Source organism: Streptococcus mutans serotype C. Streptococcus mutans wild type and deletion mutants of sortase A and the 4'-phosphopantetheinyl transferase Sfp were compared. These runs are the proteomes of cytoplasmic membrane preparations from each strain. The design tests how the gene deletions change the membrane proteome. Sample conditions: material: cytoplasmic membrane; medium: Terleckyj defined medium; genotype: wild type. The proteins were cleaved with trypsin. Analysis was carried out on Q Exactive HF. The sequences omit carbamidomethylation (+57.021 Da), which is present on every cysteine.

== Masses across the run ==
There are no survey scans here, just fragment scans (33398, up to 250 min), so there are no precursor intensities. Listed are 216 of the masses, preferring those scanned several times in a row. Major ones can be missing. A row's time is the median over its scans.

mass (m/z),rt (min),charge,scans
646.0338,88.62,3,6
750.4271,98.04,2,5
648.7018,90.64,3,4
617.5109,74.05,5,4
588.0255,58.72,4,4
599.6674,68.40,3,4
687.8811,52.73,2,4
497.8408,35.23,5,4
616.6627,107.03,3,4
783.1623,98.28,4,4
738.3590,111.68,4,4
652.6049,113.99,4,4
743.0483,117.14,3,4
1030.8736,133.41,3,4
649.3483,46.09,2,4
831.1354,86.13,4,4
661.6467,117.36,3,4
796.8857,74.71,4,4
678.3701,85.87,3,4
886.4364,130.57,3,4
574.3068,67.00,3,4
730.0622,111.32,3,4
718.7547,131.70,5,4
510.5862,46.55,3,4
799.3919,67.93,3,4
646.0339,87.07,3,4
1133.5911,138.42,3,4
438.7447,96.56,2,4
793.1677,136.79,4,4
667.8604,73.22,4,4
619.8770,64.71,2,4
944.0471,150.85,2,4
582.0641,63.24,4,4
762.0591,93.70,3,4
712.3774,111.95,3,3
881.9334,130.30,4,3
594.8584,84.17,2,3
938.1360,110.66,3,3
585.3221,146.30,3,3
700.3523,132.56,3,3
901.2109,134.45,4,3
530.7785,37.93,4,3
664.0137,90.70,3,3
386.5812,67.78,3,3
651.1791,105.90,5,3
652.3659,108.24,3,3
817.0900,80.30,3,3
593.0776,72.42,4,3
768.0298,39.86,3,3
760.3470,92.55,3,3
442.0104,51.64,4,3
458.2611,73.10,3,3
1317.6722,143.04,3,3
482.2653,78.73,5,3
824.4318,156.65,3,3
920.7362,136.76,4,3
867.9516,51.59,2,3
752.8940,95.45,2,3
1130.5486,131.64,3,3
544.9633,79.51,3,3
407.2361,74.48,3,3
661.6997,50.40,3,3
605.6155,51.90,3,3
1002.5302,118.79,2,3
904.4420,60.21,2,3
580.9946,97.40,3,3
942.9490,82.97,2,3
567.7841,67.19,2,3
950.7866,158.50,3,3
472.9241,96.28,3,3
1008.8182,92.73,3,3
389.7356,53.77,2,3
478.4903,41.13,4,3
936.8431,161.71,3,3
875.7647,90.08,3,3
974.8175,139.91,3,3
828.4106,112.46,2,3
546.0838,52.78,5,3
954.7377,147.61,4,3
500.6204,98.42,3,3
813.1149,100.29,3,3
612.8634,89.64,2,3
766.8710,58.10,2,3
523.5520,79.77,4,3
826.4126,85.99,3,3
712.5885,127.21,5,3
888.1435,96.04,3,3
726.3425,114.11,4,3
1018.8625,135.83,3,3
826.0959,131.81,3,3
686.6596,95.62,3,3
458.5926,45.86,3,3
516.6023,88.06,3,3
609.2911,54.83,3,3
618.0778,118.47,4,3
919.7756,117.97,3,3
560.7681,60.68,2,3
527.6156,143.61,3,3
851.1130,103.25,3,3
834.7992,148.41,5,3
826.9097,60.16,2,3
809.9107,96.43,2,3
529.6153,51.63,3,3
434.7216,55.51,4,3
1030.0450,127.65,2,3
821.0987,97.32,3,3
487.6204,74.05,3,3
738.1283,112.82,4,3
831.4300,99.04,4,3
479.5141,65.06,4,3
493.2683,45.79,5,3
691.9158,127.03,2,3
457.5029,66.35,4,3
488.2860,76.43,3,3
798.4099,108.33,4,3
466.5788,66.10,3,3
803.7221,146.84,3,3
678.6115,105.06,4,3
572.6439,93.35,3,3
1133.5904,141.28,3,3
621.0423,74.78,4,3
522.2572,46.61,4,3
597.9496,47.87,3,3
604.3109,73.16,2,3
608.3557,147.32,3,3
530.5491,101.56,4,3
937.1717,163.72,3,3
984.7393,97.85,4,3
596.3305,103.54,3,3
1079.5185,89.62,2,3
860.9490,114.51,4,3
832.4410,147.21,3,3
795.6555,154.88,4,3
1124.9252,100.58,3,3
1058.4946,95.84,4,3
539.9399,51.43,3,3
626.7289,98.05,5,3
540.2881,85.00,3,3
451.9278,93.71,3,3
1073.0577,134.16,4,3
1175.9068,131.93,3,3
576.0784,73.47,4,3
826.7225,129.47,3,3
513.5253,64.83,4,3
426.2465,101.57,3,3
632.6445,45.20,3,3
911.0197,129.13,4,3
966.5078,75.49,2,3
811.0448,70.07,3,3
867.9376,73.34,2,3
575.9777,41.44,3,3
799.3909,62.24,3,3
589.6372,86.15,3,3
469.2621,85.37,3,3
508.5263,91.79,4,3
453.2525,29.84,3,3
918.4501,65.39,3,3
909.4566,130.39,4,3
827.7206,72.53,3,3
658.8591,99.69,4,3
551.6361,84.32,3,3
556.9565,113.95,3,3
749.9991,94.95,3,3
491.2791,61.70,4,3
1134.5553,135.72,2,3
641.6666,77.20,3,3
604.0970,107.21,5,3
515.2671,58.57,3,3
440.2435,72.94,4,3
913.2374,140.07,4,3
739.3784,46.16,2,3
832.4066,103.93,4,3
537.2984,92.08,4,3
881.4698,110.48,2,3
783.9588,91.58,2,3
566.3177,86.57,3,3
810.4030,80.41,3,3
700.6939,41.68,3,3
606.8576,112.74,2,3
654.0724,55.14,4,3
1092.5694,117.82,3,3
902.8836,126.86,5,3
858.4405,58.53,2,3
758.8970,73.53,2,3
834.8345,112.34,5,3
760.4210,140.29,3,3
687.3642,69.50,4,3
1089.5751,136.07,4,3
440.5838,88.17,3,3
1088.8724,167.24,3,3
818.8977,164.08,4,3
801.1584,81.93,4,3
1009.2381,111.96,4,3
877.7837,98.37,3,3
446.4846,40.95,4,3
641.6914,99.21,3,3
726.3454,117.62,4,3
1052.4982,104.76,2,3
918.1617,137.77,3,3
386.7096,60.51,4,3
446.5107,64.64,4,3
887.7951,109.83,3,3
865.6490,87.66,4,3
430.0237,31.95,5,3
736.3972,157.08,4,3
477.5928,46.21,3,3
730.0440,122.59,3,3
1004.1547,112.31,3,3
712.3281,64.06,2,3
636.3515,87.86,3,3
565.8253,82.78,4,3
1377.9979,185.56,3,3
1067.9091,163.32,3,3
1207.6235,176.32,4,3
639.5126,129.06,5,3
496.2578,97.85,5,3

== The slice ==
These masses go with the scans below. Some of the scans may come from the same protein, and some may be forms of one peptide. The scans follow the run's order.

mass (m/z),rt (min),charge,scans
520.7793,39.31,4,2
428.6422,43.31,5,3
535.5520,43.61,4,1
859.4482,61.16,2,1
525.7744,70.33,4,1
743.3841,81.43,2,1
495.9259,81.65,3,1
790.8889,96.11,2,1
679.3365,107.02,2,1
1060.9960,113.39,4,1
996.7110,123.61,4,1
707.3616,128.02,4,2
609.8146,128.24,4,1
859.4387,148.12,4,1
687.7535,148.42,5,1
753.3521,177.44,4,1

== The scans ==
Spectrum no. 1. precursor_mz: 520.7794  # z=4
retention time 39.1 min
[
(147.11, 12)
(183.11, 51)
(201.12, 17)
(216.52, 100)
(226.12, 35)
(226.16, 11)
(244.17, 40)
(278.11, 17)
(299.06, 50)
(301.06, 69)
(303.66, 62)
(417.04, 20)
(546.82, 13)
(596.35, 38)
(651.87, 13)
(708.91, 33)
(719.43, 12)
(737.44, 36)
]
Ion assignments:
mz,ion
147.11,y(1)
201.12,a(2)
226.16,y(2)-H2O
244.17,y(2)
546.82,y(9)^2
596.35,y(10)^2
651.87,y(11)-NH3^2
708.91,y(12)^2
719.43,y(6)-H2O
737.44,y(6)
What it could be:
* EVYNGTPQVNQISLRHPK - 0.90

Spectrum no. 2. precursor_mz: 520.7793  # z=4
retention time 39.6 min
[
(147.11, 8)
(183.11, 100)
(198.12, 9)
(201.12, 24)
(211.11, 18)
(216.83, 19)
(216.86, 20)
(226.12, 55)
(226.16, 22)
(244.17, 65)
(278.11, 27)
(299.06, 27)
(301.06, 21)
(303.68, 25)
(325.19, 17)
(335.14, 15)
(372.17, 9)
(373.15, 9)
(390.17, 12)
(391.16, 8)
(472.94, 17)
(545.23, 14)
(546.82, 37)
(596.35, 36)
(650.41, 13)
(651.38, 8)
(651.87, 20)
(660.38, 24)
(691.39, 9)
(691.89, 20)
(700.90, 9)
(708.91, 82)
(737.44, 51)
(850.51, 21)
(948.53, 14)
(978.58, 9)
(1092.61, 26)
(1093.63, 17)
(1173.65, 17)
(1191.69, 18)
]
The same precursor as scan 1. The peaks in common include that scan's y(1), y(2), y(6), y(9)^2, y(10)^2 and y(12)^2.
Ion assignments:
mz,ion
147.11,y(1)
198.12,PQ-CO internal
201.12,a(2)
211.11,b(2)-H2O
226.12,PQ internal
226.16,y(2)-H2O
244.17,y(2)
278.11,YN internal
325.19,PQV internal
335.14,YNG internal
472.94,y(12)^3
545.23,b(5)-H2O
546.82,y(9)^2
596.35,y(10)^2
650.41,y(5)
651.87,y(11)-NH3^2
660.38,y(11)^2
708.91,y(12)^2
737.44,y(6)
978.58,y(8)
1191.69,y(10)
What it could be:
* EVYNGTPQVNQISLRHPK - 0.99

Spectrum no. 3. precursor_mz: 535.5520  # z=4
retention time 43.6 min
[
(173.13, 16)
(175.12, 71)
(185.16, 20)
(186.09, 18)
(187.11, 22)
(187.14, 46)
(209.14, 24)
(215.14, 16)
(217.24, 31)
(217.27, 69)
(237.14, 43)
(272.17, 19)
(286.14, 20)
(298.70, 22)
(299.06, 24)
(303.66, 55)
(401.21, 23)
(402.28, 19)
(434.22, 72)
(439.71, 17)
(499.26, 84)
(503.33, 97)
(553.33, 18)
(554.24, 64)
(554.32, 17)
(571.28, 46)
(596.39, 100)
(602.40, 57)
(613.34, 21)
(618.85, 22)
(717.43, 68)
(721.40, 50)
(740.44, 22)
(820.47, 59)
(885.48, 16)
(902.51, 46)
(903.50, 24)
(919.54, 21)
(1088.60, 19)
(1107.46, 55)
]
Ion assignments:
mz,ion
209.14,a(2)
237.14,b(2)
298.70,y(5)^2
554.32,b(10)^2
596.39,y(5)
618.85,b(11)^2
740.44,y(7)
What it could be:
* HVILSHHGLLEYGSPVRPK - 0.90

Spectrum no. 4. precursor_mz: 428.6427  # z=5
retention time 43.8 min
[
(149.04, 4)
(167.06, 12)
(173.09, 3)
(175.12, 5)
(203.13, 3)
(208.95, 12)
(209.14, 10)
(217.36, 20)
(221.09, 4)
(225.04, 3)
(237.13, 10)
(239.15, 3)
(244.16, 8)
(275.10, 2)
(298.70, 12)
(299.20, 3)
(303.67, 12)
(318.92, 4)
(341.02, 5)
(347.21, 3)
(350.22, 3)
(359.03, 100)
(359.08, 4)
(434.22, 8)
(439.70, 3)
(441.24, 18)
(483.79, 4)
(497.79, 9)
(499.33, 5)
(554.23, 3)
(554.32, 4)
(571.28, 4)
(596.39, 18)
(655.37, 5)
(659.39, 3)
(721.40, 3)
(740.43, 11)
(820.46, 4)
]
The same neutral mass as scan 3, at another charge and at about the same time. Recurring here: that scan's b(2), b(10)^2, y(5), y(5)^2 and y(7).
Ion assignments:
mz,ion
209.14,a(2)
237.13,b(2)
244.16,y(2)
298.70,y(5)^2
350.22,b(3)
441.24,b(8)^2
497.79,b(9)^2
499.33,y(4)
554.32,b(10)^2
596.39,y(5)
740.43,y(7)
What it could be:
* HVILSHHGLLEYGSPVRPK - 0.99

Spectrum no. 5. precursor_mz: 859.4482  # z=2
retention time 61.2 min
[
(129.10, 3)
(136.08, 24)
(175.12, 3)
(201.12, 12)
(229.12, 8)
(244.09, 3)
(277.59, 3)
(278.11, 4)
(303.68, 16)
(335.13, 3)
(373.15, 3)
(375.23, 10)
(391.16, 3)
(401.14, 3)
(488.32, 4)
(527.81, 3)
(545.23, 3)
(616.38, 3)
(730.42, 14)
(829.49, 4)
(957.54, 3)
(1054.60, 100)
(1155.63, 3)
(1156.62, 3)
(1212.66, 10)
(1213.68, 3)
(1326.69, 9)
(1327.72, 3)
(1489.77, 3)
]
Compared with scan 2, this peptide measures about 362.21 Da lighter. Shifted by that mass, divided by the ion's charge: that scan's y(6) to 375.23 (y(3) here), y(8) to 616.38 (y(5) here), y(10) to 829.49 (y(7) here), y(12)^2 to 527.81 (y(9)^2 here).
Ion assignments:
mz,ion
136.08,imm Y
175.12,y(1)
201.12,a(2)
229.12,b(2)
278.11,YN internal
335.13,YNG internal
375.23,y(3)
488.32,y(4)
527.81,y(9)^2
545.23,b(5)-H2O
616.38,y(5)
730.42,y(6)
829.49,y(7)
957.54,y(8)
1054.60,y(9)
1155.63,y(10)
1212.66,y(11)
1326.69,y(12)
1489.77,y(13)
What it could be:
* EVYNGTPQVNQISLR - 0.99

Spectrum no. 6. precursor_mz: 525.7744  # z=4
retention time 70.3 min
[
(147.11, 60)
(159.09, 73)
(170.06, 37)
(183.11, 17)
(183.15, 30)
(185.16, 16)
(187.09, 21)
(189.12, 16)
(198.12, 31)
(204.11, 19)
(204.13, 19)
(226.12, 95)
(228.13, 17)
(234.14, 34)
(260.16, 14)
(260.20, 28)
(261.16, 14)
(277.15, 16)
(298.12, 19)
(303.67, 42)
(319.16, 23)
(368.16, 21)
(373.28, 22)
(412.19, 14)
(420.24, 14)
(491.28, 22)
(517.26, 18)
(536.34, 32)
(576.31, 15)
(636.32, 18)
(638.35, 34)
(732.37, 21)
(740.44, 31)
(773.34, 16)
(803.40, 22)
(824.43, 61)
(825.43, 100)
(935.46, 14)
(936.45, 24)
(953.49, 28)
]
Ion assignments:
mz,ion
147.11,y(1)
228.13,b(2)
260.16,y(4)-NH3^2
260.20,y(2)
373.28,y(3)
536.34,y(4)
740.44,y(6)
What it could be:
* INQMKKDEPFEGFYLIK - 0.90

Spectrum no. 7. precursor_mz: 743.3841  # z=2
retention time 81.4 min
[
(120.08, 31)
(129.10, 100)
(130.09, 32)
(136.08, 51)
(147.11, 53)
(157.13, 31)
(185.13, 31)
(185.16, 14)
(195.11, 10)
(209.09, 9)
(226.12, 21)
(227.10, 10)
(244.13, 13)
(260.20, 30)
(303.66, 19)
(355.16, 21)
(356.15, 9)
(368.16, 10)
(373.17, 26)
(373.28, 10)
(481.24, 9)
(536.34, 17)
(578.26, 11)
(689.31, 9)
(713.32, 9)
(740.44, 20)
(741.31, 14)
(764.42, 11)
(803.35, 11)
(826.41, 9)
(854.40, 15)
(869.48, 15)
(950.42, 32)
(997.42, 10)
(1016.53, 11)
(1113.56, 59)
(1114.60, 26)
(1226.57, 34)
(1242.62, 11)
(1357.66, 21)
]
Compared with scan 6, this peptide measures about 614.31 Da lighter. Shared peaks include scan 6's y(1), y(2), y(3), y(4) and y(6).
Ion assignments:
mz,ion
120.08,imm F
129.10,y(1)-H2O
130.09,y(1)-NH3
136.08,imm Y
147.11,y(1)
226.12,b(2)-H2O
227.10,b(2)-NH3
244.13,b(2)
260.20,y(2)
355.16,b(3)-H2O
356.15,b(3)-NH3
368.16,GFY internal
373.17,b(3)
373.28,y(3)
481.24,GFYL internal
536.34,y(4)
578.26,PFEGF internal
740.44,y(6)
803.35,b(7)
869.48,y(7)
950.42,b(8)
1016.53,y(8)
1226.57,b(10)
1242.62,y(10)
1357.66,y(11)
What it could be:
* KDEPFEGFYLIK - 0.99

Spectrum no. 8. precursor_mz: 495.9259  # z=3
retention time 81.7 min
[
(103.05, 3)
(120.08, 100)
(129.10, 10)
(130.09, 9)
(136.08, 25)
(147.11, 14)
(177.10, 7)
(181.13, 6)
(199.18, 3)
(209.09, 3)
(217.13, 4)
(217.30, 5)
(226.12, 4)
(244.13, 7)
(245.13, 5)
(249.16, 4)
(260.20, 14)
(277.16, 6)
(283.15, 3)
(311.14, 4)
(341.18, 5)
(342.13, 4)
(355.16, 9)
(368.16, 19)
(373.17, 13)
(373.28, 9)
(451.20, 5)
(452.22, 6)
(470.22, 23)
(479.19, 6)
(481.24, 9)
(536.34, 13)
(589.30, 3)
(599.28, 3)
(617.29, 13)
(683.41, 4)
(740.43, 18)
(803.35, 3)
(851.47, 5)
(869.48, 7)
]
Same neutral mass as scan 7, at another charge and at about the same time. Shared peaks include that scan's b(3), b(7), y(1), y(2), y(3), y(4), y(6) and y(7).
Ion assignments:
mz,ion
120.08,imm F
129.10,y(1)-H2O
130.09,y(1)-NH3
136.08,imm Y
147.11,y(1)
217.13,PF-CO internal
226.12,b(2)-H2O
244.13,b(2)
245.13,PF internal
249.16,YL-CO internal
260.20,y(2)
277.16,YL internal
283.15,FY-CO internal
311.14,FY internal
342.13,DEP internal
355.16,b(3)-H2O
368.16,GFY internal
373.17,b(3)
373.28,y(3)
452.22,b(4)-H2O
470.22,b(4)
481.24,GFYL internal
536.34,y(4)
589.30,a(5)
599.28,b(5)-H2O
617.29,b(5)
683.41,y(5)
740.43,y(6)
803.35,b(7)
851.47,y(7)-H2O
869.48,y(7)
What it could be:
* KDEPFEGFYLIK - 0.99

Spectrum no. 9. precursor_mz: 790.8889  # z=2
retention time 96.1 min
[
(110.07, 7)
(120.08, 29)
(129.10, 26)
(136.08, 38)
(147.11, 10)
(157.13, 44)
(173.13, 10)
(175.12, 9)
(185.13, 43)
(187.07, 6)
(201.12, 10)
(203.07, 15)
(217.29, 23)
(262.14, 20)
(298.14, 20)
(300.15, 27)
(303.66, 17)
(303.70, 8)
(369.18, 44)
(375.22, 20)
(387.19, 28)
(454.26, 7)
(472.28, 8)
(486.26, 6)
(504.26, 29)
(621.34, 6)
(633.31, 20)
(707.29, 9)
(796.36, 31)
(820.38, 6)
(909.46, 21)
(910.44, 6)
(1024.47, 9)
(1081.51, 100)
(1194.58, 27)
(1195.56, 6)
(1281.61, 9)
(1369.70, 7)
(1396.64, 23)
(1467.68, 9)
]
Ion assignments:
mz,ion
129.10,y(1)-H2O
136.08,imm Y
147.11,y(1)
157.13,a(2)
173.13,SI-CO internal
185.13,b(2)
187.07,AD internal
201.12,SI internal
203.07,DS internal
262.14,y(2)
300.15,b(3)
369.18,b(4)-H2O
375.22,y(3)
387.19,b(4)
486.26,y(4)-H2O
504.26,y(4)
633.31,y(5)
796.36,y(6)
909.46,y(7)
1024.47,y(8)
1081.51,y(9)
1194.58,y(10)
1281.61,y(11)
1396.64,y(12)
1467.68,y(13)
What it could be:
* LADSIGDIYEELDK - 0.99

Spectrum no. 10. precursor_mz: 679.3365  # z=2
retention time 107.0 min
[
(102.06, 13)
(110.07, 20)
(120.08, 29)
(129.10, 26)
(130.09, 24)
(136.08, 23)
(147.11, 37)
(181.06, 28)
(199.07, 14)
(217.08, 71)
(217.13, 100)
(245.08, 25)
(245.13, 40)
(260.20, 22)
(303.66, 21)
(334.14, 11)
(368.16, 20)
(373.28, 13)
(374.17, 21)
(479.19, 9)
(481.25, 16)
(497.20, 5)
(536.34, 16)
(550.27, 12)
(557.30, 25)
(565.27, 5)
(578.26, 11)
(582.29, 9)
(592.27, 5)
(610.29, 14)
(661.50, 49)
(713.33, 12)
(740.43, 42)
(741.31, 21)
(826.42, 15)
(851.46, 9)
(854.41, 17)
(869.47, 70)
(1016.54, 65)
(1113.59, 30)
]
Against scan 7, the neutral mass is about 128.10 Da lighter. Shared peaks include scan 7's y(1), y(2), y(3), y(4), y(6), y(7) and y(8). Moved by the same mass: scan 7's b(3) to 245.08 (b(2) here).
Ion assignments:
mz,ion
102.06,imm E
120.08,imm F
129.10,y(1)-H2O
130.09,y(1)-NH3
136.08,imm Y
147.11,y(1)
217.08,a(2)
217.13,PF-CO internal
245.08,b(2)
245.13,PF internal
260.20,y(2)
334.14,FEG internal
368.16,GFY internal
373.28,y(3)
374.17,EPF internal
497.20,EGFY internal
536.34,y(4)
557.30,y(9)^2
578.26,PFEGF internal
740.43,y(6)
851.46,y(7)-H2O
869.47,y(7)
1016.54,y(8)
1113.59,y(9)
What it could be:
* DEPFEGFYLIK - 0.99

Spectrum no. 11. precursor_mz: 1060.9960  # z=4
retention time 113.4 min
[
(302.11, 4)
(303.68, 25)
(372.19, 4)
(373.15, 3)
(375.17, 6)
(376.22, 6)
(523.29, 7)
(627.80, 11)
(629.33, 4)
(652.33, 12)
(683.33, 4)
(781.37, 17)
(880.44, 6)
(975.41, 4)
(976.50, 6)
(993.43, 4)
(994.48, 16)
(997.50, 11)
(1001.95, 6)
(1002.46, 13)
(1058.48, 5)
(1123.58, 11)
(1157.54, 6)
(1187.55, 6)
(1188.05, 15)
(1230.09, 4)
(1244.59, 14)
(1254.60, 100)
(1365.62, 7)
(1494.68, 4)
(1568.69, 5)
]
Ion assignments:
mz,ion
302.11,WD internal
375.17,PYN internal
376.22,y(4)
523.29,y(5)
627.80,y(11)^2
629.33,b(6)
652.33,y(6)
683.33,y(12)-NH3^2
781.37,y(7)
880.44,y(8)
976.50,b(9)
993.43,b(18)-NH3^2
994.48,y(9)
1001.95,b(18)^2
1058.48,b(19)^2
1123.58,b(10)
1157.54,y(10)
1187.55,b(22)^2
1188.05,b(22)^2 iso1
1254.60,y(11)
1365.62,b(37)^3
1568.69,y(14)
What it could be:
* TRAGKDYLAFTFQDDSGEISGNLWDAQPYNVEEFTAGK - 0.90

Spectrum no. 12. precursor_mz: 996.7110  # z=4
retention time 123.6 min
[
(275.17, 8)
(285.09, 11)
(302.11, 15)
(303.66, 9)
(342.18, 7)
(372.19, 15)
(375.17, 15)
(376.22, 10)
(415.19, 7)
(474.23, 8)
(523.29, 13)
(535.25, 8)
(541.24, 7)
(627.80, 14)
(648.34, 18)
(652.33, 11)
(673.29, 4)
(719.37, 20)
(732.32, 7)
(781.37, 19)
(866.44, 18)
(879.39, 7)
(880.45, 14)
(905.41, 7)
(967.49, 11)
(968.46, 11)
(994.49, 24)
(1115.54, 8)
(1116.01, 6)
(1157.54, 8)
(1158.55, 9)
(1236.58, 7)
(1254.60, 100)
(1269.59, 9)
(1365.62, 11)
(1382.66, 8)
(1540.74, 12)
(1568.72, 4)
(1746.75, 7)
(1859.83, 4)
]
Against scan 11, this peptide measures about 257.14 Da lighter. Shared peaks include that scan's y(6), y(7), y(8), y(9), y(10), y(11), y(11)^2 and y(14). Shifted by that mass: scan 11's b(6) to 372.19 (b(4) here), b(9) to 719.37 (b(7) here), b(10) to 866.44 (b(8) here).
Ion assignments:
mz,ion
275.17,y(3)
302.11,WD internal
372.19,b(4)
375.17,PYN internal
376.22,y(4)
474.23,PYNV internal
523.29,y(5)
535.25,b(5)
627.80,y(11)^2
648.34,b(6)
652.33,y(6)
719.37,b(7)
732.32,PYNVEE internal
781.37,y(7)
866.44,b(8)
880.45,y(8)
967.49,b(9)
994.49,y(9)
1115.54,b(21)^2
1157.54,y(10)
1158.55,y(10) iso1
1236.58,y(11)-H2O
1254.60,y(11)
1365.62,b(25)^2
1382.66,y(12)
1568.72,y(14)
What it could be:
* AGKDYLAFTFQDDSGEISGNLWDAQPYNVEEFTAGK - 0.99

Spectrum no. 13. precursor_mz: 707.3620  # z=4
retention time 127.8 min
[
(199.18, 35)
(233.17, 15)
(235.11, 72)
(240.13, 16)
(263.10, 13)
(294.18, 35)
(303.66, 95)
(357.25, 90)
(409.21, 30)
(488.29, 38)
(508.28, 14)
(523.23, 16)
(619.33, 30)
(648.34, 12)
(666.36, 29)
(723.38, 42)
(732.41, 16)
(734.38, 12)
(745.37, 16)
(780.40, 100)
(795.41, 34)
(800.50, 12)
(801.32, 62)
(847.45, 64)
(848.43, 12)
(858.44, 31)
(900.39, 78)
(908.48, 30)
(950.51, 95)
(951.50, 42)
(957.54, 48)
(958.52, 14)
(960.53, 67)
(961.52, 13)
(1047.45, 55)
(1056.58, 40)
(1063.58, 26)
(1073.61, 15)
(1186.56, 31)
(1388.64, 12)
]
Ion assignments:
mz,ion
235.11,a(2)
263.10,b(2)
294.18,y(2)
648.34,b(5)
666.36,y(5)
795.41,y(6)
908.48,y(7)
1186.56,y(9)
What it could be:
* DFKEKPPVDVEEVKDYLEQMLFK - 0.90

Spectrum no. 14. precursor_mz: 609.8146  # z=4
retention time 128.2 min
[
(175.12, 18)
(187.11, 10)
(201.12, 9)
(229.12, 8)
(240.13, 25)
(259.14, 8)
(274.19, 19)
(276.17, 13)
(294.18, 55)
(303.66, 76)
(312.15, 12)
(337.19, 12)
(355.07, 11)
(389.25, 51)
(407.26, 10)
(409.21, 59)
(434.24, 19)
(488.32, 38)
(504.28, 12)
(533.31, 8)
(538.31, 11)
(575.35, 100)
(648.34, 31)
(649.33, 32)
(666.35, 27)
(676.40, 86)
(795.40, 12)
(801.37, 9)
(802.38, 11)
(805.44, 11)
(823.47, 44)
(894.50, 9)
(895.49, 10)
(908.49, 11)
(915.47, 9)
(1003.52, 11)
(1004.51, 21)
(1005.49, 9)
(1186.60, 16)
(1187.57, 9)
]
Against scan 13, this peptide measures about 390.19 Da lighter. Recurring here: scan 13's y(2), y(6) and y(7).
Ion assignments:
mz,ion
240.13,b(2)-H2O
294.18,y(2)
312.15,PVD internal
337.19,b(3)-H2O
407.26,y(3)
409.21,PPVD internal
434.24,b(4)-H2O
533.31,b(5)-H2O
538.31,y(4)
648.34,b(6)-H2O
649.33,b(6)-NH3
666.35,b(6)
795.40,y(6)
908.49,y(7)
1005.49,b(9)-H2O
1186.60,y(9)
What it could be:
* EKPPVDVEEVKDYLEQMLFK - 0.90
Apparently also in the isolation window: EADIKFDLAFTSVLTR (3+, m/z 609.32): y(1) 175.12, y(2) 276.17, y(3) 389.25, y(4) 488.32, y(5) 575.35, y(6) 676.40, y(7) 823.47, y(8) 894.50, b(9) 1003.52

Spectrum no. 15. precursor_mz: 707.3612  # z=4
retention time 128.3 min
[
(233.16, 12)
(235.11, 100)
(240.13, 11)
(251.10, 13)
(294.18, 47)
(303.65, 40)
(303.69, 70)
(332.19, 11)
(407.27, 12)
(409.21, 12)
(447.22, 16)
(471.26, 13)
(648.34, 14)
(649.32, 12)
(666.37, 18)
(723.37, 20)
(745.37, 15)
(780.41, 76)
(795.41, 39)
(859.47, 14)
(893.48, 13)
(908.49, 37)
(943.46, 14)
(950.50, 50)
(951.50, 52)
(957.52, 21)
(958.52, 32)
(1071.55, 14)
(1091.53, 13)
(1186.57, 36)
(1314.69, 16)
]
Same precursor as scan 13. Shared peaks include scan 13's b(5), y(2), y(5), y(6), y(7) and y(9).
Ion assignments:
mz,ion
235.11,a(2)
294.18,y(2)
407.27,y(3)
409.21,PPVD internal
471.26,b(8)^2
648.34,b(5)
649.32,y(10)-NH3^2
666.37,y(5)
745.37,b(6)
795.41,y(6)
908.49,y(7)
943.46,y(15)^2
1071.55,y(8)
1186.57,y(9)
1314.69,y(10)
What it could be:
* DFKEKPPVDVEEVKDYLEQMLFK - 0.99

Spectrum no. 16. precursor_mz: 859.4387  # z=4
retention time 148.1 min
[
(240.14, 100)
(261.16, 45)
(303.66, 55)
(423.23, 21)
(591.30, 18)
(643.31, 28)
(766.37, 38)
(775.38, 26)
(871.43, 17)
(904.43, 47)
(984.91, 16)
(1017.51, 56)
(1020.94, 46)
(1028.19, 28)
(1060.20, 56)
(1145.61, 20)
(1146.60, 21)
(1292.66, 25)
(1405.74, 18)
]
Ion assignments:
mz,ion
240.14,b(2)-H2O
261.16,LF internal
775.38,y(6)
904.43,y(7)
1017.51,y(8)
1145.61,y(9)
1146.60,y(9) iso1
1292.66,y(10)
1405.74,y(11)
What it could be:
* EKPPVDVEEVKDYLEQMLFKIENATWQR - 0.60

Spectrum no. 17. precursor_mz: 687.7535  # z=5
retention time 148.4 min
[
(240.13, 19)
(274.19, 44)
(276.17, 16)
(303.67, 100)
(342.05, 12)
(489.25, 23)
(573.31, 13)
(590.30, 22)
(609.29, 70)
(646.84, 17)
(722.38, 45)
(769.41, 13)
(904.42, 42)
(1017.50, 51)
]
Ion assignments:
mz,ion
240.13,b(2)-H2O
489.25,y(3)
573.31,y(9)^2
590.30,y(4)
646.84,y(10)^2
904.42,y(7)
1017.50,y(8)
What it could be:
* EKPPVDVEEVKDYLEQMLFKIENATWQR - 0.60

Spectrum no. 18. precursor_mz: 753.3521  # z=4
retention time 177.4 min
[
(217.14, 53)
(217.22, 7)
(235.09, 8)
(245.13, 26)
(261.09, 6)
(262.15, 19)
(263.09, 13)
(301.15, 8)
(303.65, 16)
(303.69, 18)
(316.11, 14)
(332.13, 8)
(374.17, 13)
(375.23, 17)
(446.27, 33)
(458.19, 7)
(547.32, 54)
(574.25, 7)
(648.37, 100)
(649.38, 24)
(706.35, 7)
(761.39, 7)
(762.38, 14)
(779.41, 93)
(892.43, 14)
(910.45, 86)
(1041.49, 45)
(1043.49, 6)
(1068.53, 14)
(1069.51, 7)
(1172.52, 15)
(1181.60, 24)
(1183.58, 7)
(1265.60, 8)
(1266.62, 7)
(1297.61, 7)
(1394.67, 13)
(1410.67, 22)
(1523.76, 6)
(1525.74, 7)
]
Ion assignments:
mz,ion
217.14,a(2)
235.09,MM-CO internal
245.13,b(2)
261.09,ME internal
262.15,y(2)
263.09,MM internal
316.11,DAE internal
332.13,MEA internal
374.17,b(3)
375.23,y(3)
446.27,y(4)
458.19,DNID internal
547.32,y(5)
574.25,b(5)
648.37,y(6)
761.39,y(7)-H2O
762.38,b(13)^2
779.41,y(7)
892.43,y(8)-H2O
910.45,y(8)
1041.49,y(9)
1068.53,b(9)
1172.52,y(10)
1181.60,b(10)
1410.67,b(12)
1523.76,b(13)
What it could be:
* IMEAEIIHMIDNIDAEMMMMTTALSR - 0.99

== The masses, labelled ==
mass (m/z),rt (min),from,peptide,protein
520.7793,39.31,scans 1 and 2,EVYNGTPQVNQISLRHPK,3'-5' exoribonuclease YhaM family protein (A0AAX1K0H1)
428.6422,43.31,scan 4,HVILSHHGLLEYGSPVRPK,3'-5' exoribonuclease YhaM family protein (A0AAX1K0H1)
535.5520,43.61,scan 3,HVILSHHGLLEYGSPVRPK,3'-5' exoribonuclease YhaM family protein (A0AAX1K0H1)
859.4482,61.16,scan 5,EVYNGTPQVNQISLR,3'-5' exoribonuclease YhaM family protein (A0AAX1K0H1)
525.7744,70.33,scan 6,INQMKKDEPFEGFYLIK,3'-5' exoribonuclease YhaM family protein (A0AAX1K0H1)
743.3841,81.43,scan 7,KDEPFEGFYLIK,3'-5' exoribonuclease YhaM family protein (A0AAX1K0H1)
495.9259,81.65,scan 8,KDEPFEGFYLIK,3'-5' exoribonuclease YhaM family protein (A0AAX1K0H1)
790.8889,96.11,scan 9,LADSIGDIYEELDK,3'-5' exoribonuclease YhaM family protein (A0AAX1K0H1)
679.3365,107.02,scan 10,DEPFEGFYLIK,3'-5' exoribonuclease YhaM family protein (A0AAX1K0H1)
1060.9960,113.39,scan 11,TRAGKDYLAFTFQDDSGEISGNLWDAQPYNVEEFTAGK,3'-5' exoribonuclease YhaM family protein (A0AAX1K0H1)
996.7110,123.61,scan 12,AGKDYLAFTFQDDSGEISGNLWDAQPYNVEEFTAGK,3'-5' exoribonuclease YhaM family protein (A0AAX1K0H1)
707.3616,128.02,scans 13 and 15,DFKEKPPVDVEEVKDYLEQMLFK,3'-5' exoribonuclease YhaM family protein (A0AAX1K0H1)
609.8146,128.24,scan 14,EKPPVDVEEVKDYLEQMLFK,3'-5' exoribonuclease YhaM family protein (A0AAX1K0H1)
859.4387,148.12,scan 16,EKPPVDVEEVKDYLEQMLFKIENATWQR (uncertain),"3'-5' exoribonuclease YhaM family protein (A0AAX1K0H1), if the peptide is right"
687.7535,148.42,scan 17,EKPPVDVEEVKDYLEQMLFKIENATWQR (uncertain),"3'-5' exoribonuclease YhaM family protein (A0AAX1K0H1), if the peptide is right"
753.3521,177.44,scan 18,IMEAEIIHMIDNIDAEMMMMTTALSR,3'-5' exoribonuclease YhaM family protein (A0AAX1K0H1)

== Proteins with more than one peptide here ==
- Scans 1, 2, 3, 4, 5, 6, 7, 8, 9, 10, 11, 12, 13, 14, 15 and 18: 12 peptides of 3'-5' exoribonuclease YhaM family protein (IGS65_006085, A0AAX1K0H1). These scans cover residues 3-19, 26-63, 72-89, 98-120, 168-181 and 245-289 of its 322 residues. Scans 16 and 17 may belong here too.